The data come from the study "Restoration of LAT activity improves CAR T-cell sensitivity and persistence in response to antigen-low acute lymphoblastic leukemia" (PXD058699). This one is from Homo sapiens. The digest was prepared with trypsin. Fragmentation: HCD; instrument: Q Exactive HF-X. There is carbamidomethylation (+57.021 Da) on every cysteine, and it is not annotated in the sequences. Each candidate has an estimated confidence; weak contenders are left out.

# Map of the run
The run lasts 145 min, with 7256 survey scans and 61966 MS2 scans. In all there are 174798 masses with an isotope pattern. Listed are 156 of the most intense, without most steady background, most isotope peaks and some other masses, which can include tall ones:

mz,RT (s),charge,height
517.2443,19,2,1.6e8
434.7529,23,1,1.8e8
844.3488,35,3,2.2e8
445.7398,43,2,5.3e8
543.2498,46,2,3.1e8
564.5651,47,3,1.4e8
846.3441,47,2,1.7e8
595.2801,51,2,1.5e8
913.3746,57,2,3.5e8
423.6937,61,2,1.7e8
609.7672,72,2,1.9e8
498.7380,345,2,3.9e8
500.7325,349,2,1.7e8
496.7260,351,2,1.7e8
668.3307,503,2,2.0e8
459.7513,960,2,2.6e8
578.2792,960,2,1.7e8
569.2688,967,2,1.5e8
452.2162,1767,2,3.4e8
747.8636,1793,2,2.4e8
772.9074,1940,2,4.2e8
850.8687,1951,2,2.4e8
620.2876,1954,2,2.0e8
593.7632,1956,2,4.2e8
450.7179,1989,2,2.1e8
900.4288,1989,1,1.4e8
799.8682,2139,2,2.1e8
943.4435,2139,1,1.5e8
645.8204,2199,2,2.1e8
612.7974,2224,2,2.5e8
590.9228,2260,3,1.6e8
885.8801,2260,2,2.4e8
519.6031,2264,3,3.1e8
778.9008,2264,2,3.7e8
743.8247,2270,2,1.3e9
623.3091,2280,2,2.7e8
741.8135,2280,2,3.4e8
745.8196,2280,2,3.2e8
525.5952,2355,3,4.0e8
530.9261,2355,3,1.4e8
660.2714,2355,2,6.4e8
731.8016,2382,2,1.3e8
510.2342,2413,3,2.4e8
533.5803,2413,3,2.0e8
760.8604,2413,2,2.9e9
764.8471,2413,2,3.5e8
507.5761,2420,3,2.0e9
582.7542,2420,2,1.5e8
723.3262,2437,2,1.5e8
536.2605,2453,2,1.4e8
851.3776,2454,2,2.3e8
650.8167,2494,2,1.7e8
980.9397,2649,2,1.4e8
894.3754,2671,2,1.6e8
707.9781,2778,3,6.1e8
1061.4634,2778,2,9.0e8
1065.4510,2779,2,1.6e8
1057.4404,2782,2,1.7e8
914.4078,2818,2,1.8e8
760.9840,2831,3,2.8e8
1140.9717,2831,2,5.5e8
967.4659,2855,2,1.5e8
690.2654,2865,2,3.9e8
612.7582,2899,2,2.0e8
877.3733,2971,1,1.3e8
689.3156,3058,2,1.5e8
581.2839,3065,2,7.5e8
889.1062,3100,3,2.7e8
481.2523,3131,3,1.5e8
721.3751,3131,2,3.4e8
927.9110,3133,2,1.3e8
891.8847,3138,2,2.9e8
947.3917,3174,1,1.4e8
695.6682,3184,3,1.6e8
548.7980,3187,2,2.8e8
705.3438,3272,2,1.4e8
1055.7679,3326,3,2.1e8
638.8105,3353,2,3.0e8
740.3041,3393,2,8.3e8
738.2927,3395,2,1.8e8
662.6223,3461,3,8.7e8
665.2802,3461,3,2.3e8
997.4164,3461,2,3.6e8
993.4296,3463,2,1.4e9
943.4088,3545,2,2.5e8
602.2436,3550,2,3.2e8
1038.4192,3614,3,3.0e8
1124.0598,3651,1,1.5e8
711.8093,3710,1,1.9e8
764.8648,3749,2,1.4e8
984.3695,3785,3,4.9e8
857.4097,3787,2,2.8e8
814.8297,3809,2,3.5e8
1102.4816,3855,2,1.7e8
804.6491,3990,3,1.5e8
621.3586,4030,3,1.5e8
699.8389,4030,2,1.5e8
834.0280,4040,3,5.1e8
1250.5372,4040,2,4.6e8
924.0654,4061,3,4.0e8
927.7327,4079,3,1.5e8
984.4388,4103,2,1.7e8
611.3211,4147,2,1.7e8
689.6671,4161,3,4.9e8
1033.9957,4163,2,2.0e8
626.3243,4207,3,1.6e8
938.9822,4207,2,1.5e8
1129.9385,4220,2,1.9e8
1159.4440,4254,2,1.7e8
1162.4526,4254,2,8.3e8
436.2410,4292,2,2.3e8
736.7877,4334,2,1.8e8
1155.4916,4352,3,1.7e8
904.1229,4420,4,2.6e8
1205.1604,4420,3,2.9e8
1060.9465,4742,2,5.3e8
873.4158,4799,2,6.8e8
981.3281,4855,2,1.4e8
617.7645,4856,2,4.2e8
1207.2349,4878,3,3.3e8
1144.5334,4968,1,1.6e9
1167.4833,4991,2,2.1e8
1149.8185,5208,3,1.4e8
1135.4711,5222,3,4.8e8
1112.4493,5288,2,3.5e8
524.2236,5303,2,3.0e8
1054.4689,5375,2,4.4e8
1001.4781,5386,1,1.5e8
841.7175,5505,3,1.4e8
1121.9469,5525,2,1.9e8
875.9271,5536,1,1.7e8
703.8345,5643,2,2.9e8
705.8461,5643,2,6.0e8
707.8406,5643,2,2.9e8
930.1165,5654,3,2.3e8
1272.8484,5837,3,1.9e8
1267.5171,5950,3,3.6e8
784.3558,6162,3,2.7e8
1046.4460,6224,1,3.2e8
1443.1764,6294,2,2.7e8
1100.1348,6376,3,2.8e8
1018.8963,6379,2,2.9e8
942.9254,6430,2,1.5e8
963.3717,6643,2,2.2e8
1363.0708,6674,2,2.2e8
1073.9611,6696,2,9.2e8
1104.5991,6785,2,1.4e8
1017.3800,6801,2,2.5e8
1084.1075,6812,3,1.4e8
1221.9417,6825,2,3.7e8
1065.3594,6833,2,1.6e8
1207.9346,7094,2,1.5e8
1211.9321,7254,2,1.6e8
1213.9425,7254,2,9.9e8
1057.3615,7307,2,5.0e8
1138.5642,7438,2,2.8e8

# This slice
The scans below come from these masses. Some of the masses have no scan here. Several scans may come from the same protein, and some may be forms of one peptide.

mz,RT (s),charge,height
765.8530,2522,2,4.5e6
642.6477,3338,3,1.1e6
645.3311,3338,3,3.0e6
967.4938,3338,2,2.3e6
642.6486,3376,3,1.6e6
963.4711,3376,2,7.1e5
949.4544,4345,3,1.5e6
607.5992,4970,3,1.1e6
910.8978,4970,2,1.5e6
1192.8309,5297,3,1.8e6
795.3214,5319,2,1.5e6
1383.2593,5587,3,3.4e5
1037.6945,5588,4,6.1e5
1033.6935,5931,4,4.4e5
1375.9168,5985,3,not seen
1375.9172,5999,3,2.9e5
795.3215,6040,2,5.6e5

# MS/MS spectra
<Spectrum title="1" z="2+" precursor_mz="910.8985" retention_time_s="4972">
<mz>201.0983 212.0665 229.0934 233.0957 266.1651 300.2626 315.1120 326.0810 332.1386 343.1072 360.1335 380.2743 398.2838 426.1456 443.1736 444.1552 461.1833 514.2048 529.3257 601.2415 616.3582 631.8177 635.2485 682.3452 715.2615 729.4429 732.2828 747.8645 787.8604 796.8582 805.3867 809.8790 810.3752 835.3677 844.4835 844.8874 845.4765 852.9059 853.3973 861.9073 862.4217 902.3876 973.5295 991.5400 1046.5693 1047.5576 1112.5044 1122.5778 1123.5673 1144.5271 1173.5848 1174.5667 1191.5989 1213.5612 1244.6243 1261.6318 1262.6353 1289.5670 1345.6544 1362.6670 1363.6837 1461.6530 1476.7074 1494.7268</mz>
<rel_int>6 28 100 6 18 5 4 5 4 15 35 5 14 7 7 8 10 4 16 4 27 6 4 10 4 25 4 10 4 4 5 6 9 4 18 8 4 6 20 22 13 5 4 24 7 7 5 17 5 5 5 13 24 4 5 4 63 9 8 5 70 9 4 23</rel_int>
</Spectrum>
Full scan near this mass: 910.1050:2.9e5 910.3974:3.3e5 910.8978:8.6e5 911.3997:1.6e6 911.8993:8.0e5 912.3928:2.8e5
Interpretation: NNMTAS[Phospho]MFDLSMK[Label:2H(4)]DK[Label:2H(4)], 99%
Peak identities: 229.09 = b2; 1363.68 = y12-98; 1262.64 = y11-98; 360.13 = b3; 212.07 = b2-17; 616.36 = y5; 729.44 = y6; 991.54 = y8; 1191.60 = y10-98; 1494.73 = y13-98; 861.91 = precursor-98^2; 266.17 = y2; 1122.58 = y9; 529.33 = y4; 343.11 = b3-17; 398.28 = y3; 682.35 = y12-98^2; 747.86 = y13-98^2; 461.18 = b4; 1289.57 = y10; 1461.65 = y12; 444.16 = b4-17; 443.17 = b4-18; 631.82 = y11-98^2; 233.10 = int MT; 201.10 = a2; 380.27 = y3-18; 902.39 = precursor-17^2; 601.24 = b6-98; 332.14 = a3; 973.53 = y8-18; 514.20 = b5-18; 732.28 = b7-98; 796.86 = y13^2

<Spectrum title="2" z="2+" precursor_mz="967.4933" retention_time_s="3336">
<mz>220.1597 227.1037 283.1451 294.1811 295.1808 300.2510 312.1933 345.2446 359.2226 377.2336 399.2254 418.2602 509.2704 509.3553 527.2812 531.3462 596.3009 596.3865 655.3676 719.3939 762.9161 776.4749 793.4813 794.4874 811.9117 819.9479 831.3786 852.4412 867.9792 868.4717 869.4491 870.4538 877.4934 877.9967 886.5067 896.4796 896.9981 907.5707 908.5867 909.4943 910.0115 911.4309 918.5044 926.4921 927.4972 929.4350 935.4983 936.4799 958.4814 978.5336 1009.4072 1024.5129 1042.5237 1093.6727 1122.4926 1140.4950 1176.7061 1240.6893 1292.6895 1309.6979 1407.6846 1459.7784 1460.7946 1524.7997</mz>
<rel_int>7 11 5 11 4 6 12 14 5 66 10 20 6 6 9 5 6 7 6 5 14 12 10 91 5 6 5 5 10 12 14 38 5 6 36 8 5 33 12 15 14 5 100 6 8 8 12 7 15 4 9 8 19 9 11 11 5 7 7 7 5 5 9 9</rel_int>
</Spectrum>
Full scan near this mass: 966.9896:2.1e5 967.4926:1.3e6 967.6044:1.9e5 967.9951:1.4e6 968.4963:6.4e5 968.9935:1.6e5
Interpretation: TPLSQS[Phospho]M[Oxidation]SVLPTSK[Label:2H(4)]PEK[Label:2H(4)], 98%
Peak identities: 918.50 = precursor-98^2; 794.49 = y7; 377.23 = y3; 907.57 = y8; 418.26 = int PTSK[Label:2H(4)]; 1042.52 = b10-98; 958.48 = precursor-18^2; 762.92 = y14-98^2; 935.50 = precursor-64^2; 776.47 = y7-18; 312.19 = b3; 1122.49 = b10-18; 227.10 = int PE; 1140.50 = b10; 294.18 = b3-18; 867.98 = y16-98^2; 399.23 = b4; 1093.67 = y10; 1009.41 = b9-18; 527.28 = b5; 929.44 = b9-98; 220.16 = int SK[Label:2H(4)]; 596.39 = y5; 596.30 = b6-98; 655.37 = y12-98^2; 509.36 = y4; 509.27 = b5-18; 1459.78 = b14-98; 811.91 = y14^2; 1176.71 = y11-64; 359.22 = y3-18; 719.39 = y13-98^2

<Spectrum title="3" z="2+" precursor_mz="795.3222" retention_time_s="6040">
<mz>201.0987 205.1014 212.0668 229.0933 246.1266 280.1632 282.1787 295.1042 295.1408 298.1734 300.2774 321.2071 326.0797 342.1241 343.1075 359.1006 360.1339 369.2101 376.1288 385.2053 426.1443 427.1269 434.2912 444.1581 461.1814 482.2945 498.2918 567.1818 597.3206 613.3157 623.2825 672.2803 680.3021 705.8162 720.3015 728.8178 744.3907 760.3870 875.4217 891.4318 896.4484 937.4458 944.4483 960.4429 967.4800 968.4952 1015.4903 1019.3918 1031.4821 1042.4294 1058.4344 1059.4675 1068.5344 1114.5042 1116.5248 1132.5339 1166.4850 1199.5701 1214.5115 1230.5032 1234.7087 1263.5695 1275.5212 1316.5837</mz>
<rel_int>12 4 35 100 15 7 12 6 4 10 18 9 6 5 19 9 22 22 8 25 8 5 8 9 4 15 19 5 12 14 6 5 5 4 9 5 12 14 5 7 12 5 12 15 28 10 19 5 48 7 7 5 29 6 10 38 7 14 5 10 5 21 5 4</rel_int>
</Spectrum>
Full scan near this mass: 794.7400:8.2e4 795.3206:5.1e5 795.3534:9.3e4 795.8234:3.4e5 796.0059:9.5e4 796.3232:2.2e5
Against scan 1, this peptide measures about 231.15 Da lighter. Shared peaks include that scan's b2, b3 and b4. Shifted by that mass: scan 1's y4 to 298.17 (y2 here), y5 to 385.21 (y3 here), y6 to 498.29 (y4 here), y8 to 760.39 (y6 here), y9 to 891.43 (y7 here).
Interpretation: NNMTAS[Phospho]MFDLSM[Oxidation]K[Label:2H(4)], 85%; or NNMTAS[Phospho]M[Oxidation]FDLSMK[Label:2H(4)], 10%
The site of the modification is ambiguous.
Peak identities for the first candidate: 229.09 = b2; 1031.48 = y9-98; 1132.53 = y10-98; 212.07 = b2-17; 385.21 = y3; 360.13 = b3; 1263.57 = y11-98; 498.29 = y4; 343.11 = b3-17; 960.44 = y8-98; 613.32 = y5; 760.39 = y6; 201.10 = a2; 1230.50 = y10; 298.17 = y2; 321.21 = y3-64; 444.16 = b4-17; 434.29 = y4-64; 280.16 = y2-18; 891.43 = y7; 1058.43 = y8; 672.28 = y11-18^2; 342.12 = b3-18; 461.18 = b4

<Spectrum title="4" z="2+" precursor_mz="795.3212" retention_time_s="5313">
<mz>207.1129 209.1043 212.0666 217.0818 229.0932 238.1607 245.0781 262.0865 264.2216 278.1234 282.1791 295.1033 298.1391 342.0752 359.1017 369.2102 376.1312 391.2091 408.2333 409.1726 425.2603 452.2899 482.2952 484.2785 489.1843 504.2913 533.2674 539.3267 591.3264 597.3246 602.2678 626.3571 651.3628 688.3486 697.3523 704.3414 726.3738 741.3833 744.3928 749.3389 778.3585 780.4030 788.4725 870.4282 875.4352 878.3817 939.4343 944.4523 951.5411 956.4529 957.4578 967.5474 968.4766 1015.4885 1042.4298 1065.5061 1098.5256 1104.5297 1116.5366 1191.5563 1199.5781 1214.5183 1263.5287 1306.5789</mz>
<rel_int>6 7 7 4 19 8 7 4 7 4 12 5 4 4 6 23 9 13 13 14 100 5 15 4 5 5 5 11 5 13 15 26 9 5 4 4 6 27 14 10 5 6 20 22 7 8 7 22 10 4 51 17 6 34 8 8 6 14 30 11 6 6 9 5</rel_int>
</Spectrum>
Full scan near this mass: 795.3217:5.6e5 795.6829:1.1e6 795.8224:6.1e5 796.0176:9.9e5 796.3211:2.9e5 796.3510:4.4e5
Interpretation: NNM[Oxidation]TAS[Phospho]MFDLSMK[Label:2H(4)], 99%
Peak identities: 1015.49 = y9-98; 1116.54 = y10-98; 369.21 = y3; 944.45 = y8-98; 229.09 = b2; 482.30 = y4; 744.39 = y6; 597.32 = y5; 282.18 = y2; 376.13 = b3; 1042.43 = y8; 212.07 = b2-17; 875.44 = y7; 1214.52 = y10; 359.10 = b3-17; 726.37 = y6-18

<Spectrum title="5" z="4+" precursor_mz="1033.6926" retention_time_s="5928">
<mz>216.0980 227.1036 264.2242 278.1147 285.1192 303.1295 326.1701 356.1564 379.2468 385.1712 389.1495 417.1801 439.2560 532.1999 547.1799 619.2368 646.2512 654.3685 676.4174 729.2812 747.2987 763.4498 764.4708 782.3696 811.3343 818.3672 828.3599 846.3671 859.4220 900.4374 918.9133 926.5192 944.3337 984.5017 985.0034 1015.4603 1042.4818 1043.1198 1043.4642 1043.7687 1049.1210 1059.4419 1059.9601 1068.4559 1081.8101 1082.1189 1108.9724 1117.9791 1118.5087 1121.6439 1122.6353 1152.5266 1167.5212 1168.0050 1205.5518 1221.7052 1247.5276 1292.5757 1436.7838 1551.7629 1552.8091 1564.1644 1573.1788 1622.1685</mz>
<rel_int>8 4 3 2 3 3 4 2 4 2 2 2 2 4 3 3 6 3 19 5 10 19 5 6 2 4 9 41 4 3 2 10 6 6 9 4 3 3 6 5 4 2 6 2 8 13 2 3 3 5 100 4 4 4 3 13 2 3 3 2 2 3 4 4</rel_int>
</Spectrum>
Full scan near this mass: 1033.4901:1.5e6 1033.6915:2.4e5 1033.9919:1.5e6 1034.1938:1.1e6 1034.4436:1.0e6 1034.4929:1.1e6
Interpretation: SQSASVESIPEVLEECTS[Phospho]PADHSDSASVHDMDYVNPR[Label:13C(6)], 70%; or SQSASVESIPEVLEECT[Phospho]SPADHSDSASVHDMDYVNPR[Label:13C(6)], 10%; or other, 20%
The site of the modification is ambiguous.
Peak identities for the first candidate: 216.10 = b2; 1059.96 = y19^2; 1152.53 = y9; 1573.18 = y28-98^2; 1015.46 = y8; 1622.17 = y28^2; 654.37 = y5; 285.12 = b3-18; 303.13 = b3; 900.44 = y7; 356.16 = b4-18; 1247.53 = b34^3

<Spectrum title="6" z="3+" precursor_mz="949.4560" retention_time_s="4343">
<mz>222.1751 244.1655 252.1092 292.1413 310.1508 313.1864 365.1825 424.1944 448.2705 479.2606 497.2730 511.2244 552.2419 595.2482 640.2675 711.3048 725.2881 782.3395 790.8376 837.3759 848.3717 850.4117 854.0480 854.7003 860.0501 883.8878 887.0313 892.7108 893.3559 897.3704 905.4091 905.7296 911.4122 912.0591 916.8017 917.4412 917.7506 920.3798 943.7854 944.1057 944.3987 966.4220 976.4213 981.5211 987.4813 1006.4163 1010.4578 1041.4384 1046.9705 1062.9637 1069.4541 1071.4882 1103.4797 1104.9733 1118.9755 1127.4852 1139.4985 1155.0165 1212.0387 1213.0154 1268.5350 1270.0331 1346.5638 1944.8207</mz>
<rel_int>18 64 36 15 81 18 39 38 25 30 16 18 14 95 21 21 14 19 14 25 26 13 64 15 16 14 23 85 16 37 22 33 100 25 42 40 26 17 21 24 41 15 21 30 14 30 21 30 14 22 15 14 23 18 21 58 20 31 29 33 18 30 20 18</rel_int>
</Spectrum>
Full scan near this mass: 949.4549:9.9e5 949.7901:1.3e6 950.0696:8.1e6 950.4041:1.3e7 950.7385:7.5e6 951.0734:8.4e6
Interpretation: unassigned

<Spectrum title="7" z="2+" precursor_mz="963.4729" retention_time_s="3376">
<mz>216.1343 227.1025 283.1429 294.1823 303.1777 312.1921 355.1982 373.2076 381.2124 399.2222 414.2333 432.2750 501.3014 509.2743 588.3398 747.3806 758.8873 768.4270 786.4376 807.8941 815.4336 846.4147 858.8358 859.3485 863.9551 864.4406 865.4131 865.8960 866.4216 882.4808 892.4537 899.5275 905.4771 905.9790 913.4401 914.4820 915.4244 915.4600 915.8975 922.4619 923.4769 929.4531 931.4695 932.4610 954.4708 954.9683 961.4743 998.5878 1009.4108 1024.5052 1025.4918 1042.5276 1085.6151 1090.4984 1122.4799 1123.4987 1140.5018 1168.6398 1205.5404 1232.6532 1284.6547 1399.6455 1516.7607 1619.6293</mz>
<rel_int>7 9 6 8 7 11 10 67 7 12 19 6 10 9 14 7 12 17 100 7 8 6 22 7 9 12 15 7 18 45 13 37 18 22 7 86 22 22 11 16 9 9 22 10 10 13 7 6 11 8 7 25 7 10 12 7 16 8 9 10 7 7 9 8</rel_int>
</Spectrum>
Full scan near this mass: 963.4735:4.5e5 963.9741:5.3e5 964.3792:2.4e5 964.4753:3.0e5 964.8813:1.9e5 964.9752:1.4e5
Compared with scan 2, the neutral mass is about 8.04 Da lighter. Recurring here: that scan's b3, b4 and b10. Moved by the same mass: that scan's y5 to 588.34, y7 to 786.44, y8 to 899.53, y10 to 1085.62.
Interpretation: TPLSQS[Phospho]M[Oxidation]SVLPTSKPEK, 95%
Peak identities: 786.44 = y7; 914.48 = precursor-98^2; 373.21 = y3; 882.48 = y8-17; 899.53 = y8; 1042.53 = b10-98; 931.47 = precursor-64^2; 414.23 = int PTSK; 768.43 = y7-18; 1140.50 = b10; 588.34 = y5; 954.97 = precursor-17^2; 758.89 = y14-98^2; 1122.48 = b10-18; 399.22 = b4; 312.19 = b3; 1009.41 = b9-18; 1232.65 = y11; 355.20 = y3-18; 954.47 = precursor-18^2; 501.30 = y4; 227.10 = int PE; 509.27 = b5-18; 863.96 = y16-98^2; 1516.76 = y14-98; 929.45 = b9-98; 815.43 = y15-98^2; 294.18 = b3-18; 1399.65 = y12; 1085.62 = y10; 216.13 = int SK; 381.21 = b4-18; 998.59 = y9

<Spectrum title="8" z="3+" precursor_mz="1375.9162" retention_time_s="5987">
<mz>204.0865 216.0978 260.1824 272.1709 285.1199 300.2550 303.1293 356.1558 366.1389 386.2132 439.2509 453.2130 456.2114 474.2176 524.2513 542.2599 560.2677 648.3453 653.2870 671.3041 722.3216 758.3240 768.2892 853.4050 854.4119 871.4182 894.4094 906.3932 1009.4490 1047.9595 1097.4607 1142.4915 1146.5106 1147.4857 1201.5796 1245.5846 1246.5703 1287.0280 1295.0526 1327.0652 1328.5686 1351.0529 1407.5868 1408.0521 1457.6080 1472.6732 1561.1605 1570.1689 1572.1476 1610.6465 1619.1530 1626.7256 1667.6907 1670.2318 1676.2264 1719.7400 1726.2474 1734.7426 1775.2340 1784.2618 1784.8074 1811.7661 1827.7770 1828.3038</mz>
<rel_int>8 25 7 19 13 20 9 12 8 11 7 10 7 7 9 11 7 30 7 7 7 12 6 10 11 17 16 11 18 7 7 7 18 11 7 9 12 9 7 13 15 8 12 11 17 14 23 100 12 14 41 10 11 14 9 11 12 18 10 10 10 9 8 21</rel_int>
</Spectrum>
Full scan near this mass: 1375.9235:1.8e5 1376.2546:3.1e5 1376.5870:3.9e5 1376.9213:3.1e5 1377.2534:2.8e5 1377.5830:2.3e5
Interpretation: SQSASVESIPEVLEECTSPADHSDSAS[Phospho]VHDMDYVNPR, 45%; or SQSASVESIPEVLEECTSPADHSDS[Phospho]ASVHDMDYVNPR, 40%; or SQSASVESIPEVLEECTSPADHS[Phospho]DSASVHDMDYVNPR, 10%
The site of the modification is ambiguous.
Peak identities for the first candidate: 1570.17 = y28-98^2; 1619.15 = y28^2; 648.35 = y5; 216.10 = b2; 272.17 = y2; 1146.51 = y9; 1734.74 = y31-98^2; 1009.45 = y8; 871.42 = b9-18; 894.41 = y7; 1472.67 = y13-98; 1670.23 = y30-98^2; 1610.65 = y28-17^2; 285.12 = b3-18; 1407.59 = y25-98^2; 356.16 = b4-18; 758.32 = b8-18; 542.26 = b6-18; 906.39 = y16-98^2; 386.21 = y3; 1775.23 = y31-17^2; 1784.26 = y32-98^2; 1626.73 = y29-98^2; 303.13 = b3; 1811.77 = y16-98; 1827.78 = y33-98^2; 1351.05 = y24-98^2; 1047.96 = y19-98^2; 671.30 = b7-18; 439.25 = int IPEV; 560.27 = b6

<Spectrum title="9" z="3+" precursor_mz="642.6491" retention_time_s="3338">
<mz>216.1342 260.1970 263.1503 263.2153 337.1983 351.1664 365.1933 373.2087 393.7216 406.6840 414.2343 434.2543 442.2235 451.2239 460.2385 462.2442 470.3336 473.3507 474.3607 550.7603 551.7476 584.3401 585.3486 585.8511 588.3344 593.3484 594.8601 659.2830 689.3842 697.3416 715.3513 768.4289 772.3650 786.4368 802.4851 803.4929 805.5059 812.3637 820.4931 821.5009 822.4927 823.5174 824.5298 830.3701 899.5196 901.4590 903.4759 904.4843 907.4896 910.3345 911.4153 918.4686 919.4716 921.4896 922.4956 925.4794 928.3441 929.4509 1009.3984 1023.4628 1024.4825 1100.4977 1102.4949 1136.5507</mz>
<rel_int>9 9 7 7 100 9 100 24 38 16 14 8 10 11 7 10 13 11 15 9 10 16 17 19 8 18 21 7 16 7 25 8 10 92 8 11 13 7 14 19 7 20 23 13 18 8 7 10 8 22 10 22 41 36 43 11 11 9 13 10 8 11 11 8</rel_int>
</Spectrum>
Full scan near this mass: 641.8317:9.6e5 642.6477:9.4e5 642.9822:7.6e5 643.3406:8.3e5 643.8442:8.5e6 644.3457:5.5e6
Same neutral mass as scan 7, at another charge. A modification may sit on another residue here, which would move the fragments between the two sites. The peaks in common include scan 7's y3, y5, y7 and y8.
Interpretation: T[Phospho]PLSQSM[Oxidation]SVLPTSKPEK, 70%; or TPLS[Phospho]QSM[Oxidation]SVLPTSKPEK, 15%; or TPLSQS[Phospho]M[Oxidation]SVLPTSKPEK, 5%
The site of the modification is ambiguous.
Peak identities for the first candidate: 786.44 = y7; 393.72 = y7^2; 373.21 = y3; 910.33 = b8-18; 899.52 = y8; 689.38 = y6; 414.23 = int PTSK; 830.37 = b8-98; 1009.40 = b9-18; 928.34 = b8; 768.43 = y7-18; 588.33 = y5

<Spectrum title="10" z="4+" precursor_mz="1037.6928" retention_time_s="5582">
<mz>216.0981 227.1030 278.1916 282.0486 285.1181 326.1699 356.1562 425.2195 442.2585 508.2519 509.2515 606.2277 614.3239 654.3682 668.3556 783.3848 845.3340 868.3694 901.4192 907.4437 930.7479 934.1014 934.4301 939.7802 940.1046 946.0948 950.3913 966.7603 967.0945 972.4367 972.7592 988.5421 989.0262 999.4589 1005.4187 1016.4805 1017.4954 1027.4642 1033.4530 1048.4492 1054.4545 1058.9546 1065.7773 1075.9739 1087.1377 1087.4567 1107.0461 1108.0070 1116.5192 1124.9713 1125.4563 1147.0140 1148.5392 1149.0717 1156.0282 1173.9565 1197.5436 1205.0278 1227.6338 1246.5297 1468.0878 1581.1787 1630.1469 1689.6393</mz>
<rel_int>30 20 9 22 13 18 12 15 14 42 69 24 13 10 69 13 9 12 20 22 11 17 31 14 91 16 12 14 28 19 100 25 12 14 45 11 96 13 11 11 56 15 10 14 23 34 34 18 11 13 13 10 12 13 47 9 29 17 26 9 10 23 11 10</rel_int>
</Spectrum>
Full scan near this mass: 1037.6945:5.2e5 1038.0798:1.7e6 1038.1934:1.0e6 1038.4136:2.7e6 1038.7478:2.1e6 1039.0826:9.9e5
Interpretation: SQSASVESIPEVLEECTSPADHSDSAS[Phospho]VHDM[Oxidation]DYVNPR[Label:13C(6)], 15%; or SQSASVESIPEVLEECTSPADHSDS[Phospho]ASVHDM[Oxidation]DYVNPR[Label:13C(6)], 15%; or SQSASVESIPEVLEECTSPADHS[Phospho]DSASVHDM[Oxidation]DYVNPR[Label:13C(6)], 15%; or SQSASVESIPEVLEECTS[Phospho]PADHSDSASVHDM[Oxidation]DYVNPR[Label:13C(6)], 10%; or other, 45%
The site of the modification is ambiguous.
Peak identities for the first candidate: 216.10 = b2; 1197.54 = b12-17; 1581.18 = y28-98^2; 1058.95 = y19-98^2; 285.12 = b3-18; 356.16 = b4-18; 1033.45 = precursor-17^4; 1630.15 = y28^2; 1689.64 = y14-18; 654.37 = y5; 845.33 = y14-18^2; 278.19 = y2

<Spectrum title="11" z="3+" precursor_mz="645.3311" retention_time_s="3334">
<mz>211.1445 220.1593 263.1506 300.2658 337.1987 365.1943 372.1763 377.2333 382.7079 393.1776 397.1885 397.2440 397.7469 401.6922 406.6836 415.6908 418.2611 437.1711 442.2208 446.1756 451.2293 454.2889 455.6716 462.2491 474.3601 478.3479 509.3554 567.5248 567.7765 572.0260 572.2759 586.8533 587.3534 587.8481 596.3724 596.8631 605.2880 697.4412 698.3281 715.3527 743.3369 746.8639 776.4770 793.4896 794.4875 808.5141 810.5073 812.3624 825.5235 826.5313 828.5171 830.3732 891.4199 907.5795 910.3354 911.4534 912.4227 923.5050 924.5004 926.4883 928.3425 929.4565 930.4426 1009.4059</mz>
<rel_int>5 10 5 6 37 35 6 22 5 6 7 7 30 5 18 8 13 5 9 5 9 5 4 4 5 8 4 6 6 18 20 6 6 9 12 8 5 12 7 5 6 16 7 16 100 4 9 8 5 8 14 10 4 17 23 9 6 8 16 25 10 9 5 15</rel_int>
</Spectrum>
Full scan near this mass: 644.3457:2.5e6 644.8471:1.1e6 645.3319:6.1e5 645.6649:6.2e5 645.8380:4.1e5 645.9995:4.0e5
Same neutral mass as scan 2, in a different charge state and at about the same time. A modification may sit on another residue here, which would move the fragments between the two sites. Recurring here: scan 2's y3, y4, y7 and y8.
Interpretation: T[Phospho]PLSQSM[Oxidation]SVLPTSK[Label:2H(4)]PEK[Label:2H(4)], 60%; or TPLSQS[Phospho]M[Oxidation]SVLPTSK[Label:2H(4)]PEK[Label:2H(4)], 15%; or TPLS[Phospho]QSM[Oxidation]SVLPTSK[Label:2H(4)]PEK[Label:2H(4)], 10%
The site of the modification is ambiguous.
Peak identities for the first candidate: 794.49 = y7; 397.75 = y7^2; 910.34 = b8-18; 377.23 = y3; 907.58 = y8; 1009.41 = b9-18; 418.26 = int PTSK[Label:2H(4)]; 697.44 = y6; 830.37 = b8-98; 928.34 = b8; 776.48 = y7-18; 397.24 = int SVLP; 743.34 = b7-98; 454.29 = y8^2; 263.15 = y2-17; 509.36 = y4

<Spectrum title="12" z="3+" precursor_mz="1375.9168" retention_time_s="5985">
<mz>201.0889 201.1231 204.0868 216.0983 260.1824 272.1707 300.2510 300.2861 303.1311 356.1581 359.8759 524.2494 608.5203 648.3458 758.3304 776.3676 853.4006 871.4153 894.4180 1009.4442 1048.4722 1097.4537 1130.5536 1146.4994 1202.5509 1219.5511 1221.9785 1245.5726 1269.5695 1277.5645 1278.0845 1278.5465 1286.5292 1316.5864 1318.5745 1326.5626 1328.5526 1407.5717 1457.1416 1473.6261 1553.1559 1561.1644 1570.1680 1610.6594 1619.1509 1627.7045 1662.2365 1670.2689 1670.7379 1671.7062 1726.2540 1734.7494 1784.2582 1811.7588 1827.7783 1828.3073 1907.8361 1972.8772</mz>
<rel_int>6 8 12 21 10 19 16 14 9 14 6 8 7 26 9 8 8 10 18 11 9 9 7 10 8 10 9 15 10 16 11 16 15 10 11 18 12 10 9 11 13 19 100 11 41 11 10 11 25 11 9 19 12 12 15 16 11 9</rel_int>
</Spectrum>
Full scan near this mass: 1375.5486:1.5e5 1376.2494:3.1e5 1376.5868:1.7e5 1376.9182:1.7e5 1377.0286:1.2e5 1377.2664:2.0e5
Interpretation: SQSASVESIPEVLEECTS[Phospho]PADHSDSASVHDMDYVNPR, 30%; or SQSASVESIPEVLEECTSPADHS[Phospho]DSASVHDMDYVNPR, 20%; or SQSASVESIPEVLEECTSPADHSDS[Phospho]ASVHDMDYVNPR, 20%; or SQSASVESIPEVLEECTSPADHSDSAS[Phospho]VHDMDYVNPR, 15%; or other, 15%
The site of the modification is ambiguous.
Peak identities for the first candidate: 1570.17 = y28-98^2; 1619.15 = y28^2; 648.35 = y5; 216.10 = b2; 272.17 = y2; 1734.75 = y31-98^2; 894.42 = y7; 1286.53 = y23-98^2; 1245.57 = y10; 356.16 = b4-18; 1811.76 = y16-18; 1009.44 = y8; 1473.63 = y13-17; 1610.66 = y28-17^2; 1146.50 = y9; 1269.57 = b24-98^2; 871.42 = b9-18; 303.13 = b3; 758.33 = b8-18; 1457.14 = y26-98^2; 201.12 = int SI

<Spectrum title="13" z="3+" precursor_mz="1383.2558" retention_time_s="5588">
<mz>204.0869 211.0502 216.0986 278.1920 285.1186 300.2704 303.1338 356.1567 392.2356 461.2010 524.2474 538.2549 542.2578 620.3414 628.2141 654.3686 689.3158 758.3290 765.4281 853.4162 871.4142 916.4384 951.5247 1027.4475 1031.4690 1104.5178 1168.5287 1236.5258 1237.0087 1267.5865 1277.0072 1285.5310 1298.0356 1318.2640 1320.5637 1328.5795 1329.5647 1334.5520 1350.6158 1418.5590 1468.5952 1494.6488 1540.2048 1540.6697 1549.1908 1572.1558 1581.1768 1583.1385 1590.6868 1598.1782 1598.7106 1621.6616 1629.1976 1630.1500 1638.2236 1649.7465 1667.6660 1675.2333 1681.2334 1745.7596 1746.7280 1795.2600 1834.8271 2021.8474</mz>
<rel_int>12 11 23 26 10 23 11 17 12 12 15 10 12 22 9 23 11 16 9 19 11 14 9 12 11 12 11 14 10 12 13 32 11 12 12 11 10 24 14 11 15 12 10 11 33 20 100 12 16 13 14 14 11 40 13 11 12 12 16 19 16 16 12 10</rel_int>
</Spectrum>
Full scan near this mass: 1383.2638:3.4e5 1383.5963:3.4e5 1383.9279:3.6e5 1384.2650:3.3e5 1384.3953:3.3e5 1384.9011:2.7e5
Interpretation: SQSASVESIPEVLEECTS[Phospho]PADHSDSASVHDM[Oxidation]DYVNPR[Label:13C(6)], 30%; or SQSASVESIPEVLEECTSPADHS[Phospho]DSASVHDM[Oxidation]DYVNPR[Label:13C(6)], 20%; or SQSASVESIPEVLEECTSPADHSDS[Phospho]ASVHDM[Oxidation]DYVNPR[Label:13C(6)], 15%; or SQSASVESIPEVLEECTSPADHSDSAS[Phospho]VHDM[Oxidation]DYVNPR[Label:13C(6)], 15%; or other, 20%
The site of the modification is ambiguous.
Peak identities for the first candidate: 1581.18 = y28-98^2; 1630.15 = y28^2; 278.19 = y2; 654.37 = y5; 216.10 = b2; 1745.76 = b16; 356.16 = b4-18; 1681.23 = y30-98^2; 1795.26 = y32-98^2; 758.33 = b8-18; 916.44 = y7; 1621.66 = y28-17^2; 1350.62 = precursor-98^3; 1598.18 = y28-64^2; 392.24 = y3; 461.20 = b5; 542.26 = b6-18; 1494.65 = y13-18; 1267.59 = y10; 1104.52 = y9-64; 689.32 = b7; 303.13 = b3; 1168.53 = y9; 871.41 = b9-18; 1031.47 = y8; 2021.85 = y36-18^2; 285.12 = b3-18

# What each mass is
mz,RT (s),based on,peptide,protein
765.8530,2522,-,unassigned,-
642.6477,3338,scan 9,T[Phospho]PLSQSM[Oxidation]SVLPTSKPEK (site uncertain),RAB11FIP1
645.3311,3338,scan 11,T[Phospho]PLSQSM[Oxidation]SVLPTSK[Label:2H(4)]PEK[Label:2H(4)] (site uncertain),RAB11FIP1
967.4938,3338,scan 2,TPLSQS[Phospho]M[Oxidation]SVLPTSK[Label:2H(4)]PEK[Label:2H(4)],RAB11FIP1
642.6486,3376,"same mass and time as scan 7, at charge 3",TPLSQS[Phospho]M[Oxidation]SVLPTSKPEK,RAB11FIP1
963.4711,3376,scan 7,TPLSQS[Phospho]M[Oxidation]SVLPTSKPEK,RAB11FIP1
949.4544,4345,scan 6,unassigned,-
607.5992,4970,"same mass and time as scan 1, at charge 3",NNMTAS[Phospho]MFDLSMK[Label:2H(4)]DK[Label:2H(4)],RAB11FIP1 (or a close relative)
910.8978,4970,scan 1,NNMTAS[Phospho]MFDLSMK[Label:2H(4)]DK[Label:2H(4)],RAB11FIP1 (or a close relative)
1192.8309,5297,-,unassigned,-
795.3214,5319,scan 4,NNM[Oxidation]TAS[Phospho]MFDLSMK[Label:2H(4)],RAB11FIP1 (or a close relative)
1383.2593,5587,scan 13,SQSASVESIPEVLEECTS[Phospho]PADHSDSASVHDM[Oxidation]DYVNPR[Label:13C(6)] (site uncertain),GBF1
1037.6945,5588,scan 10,SQSASVESIPEVLEECTSPADHSDSAS[Phospho]VHDM[Oxidation]DYVNPR[Label:13C(6)] (only a guess),"GBF1, if the peptide is right"
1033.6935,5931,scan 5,SQSASVESIPEVLEECTS[Phospho]PADHSDSASVHDMDYVNPR[Label:13C(6)] (uncertain),"GBF1, if the peptide is right"
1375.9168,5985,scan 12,SQSASVESIPEVLEECTS[Phospho]PADHSDSASVHDMDYVNPR (site uncertain),GBF1
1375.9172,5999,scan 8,SQSASVESIPEVLEECTSPADHSDSAS[Phospho]VHDMDYVNPR (site uncertain),GBF1
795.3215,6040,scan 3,NNMTAS[Phospho]MFDLSM[Oxidation]K[Label:2H(4)] (site uncertain),RAB11FIP1 (or a close relative)

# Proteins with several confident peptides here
- Scans 1, 2, 3, 4, 7, 9 and 11: 3 peptides of Rab11 family-interacting protein 1 (RAB11FIP1, Q6WKZ4). These scans cover residues 151-165 and 229-245 of its 1283 residues. 2 of the peptides could also come from a close relative.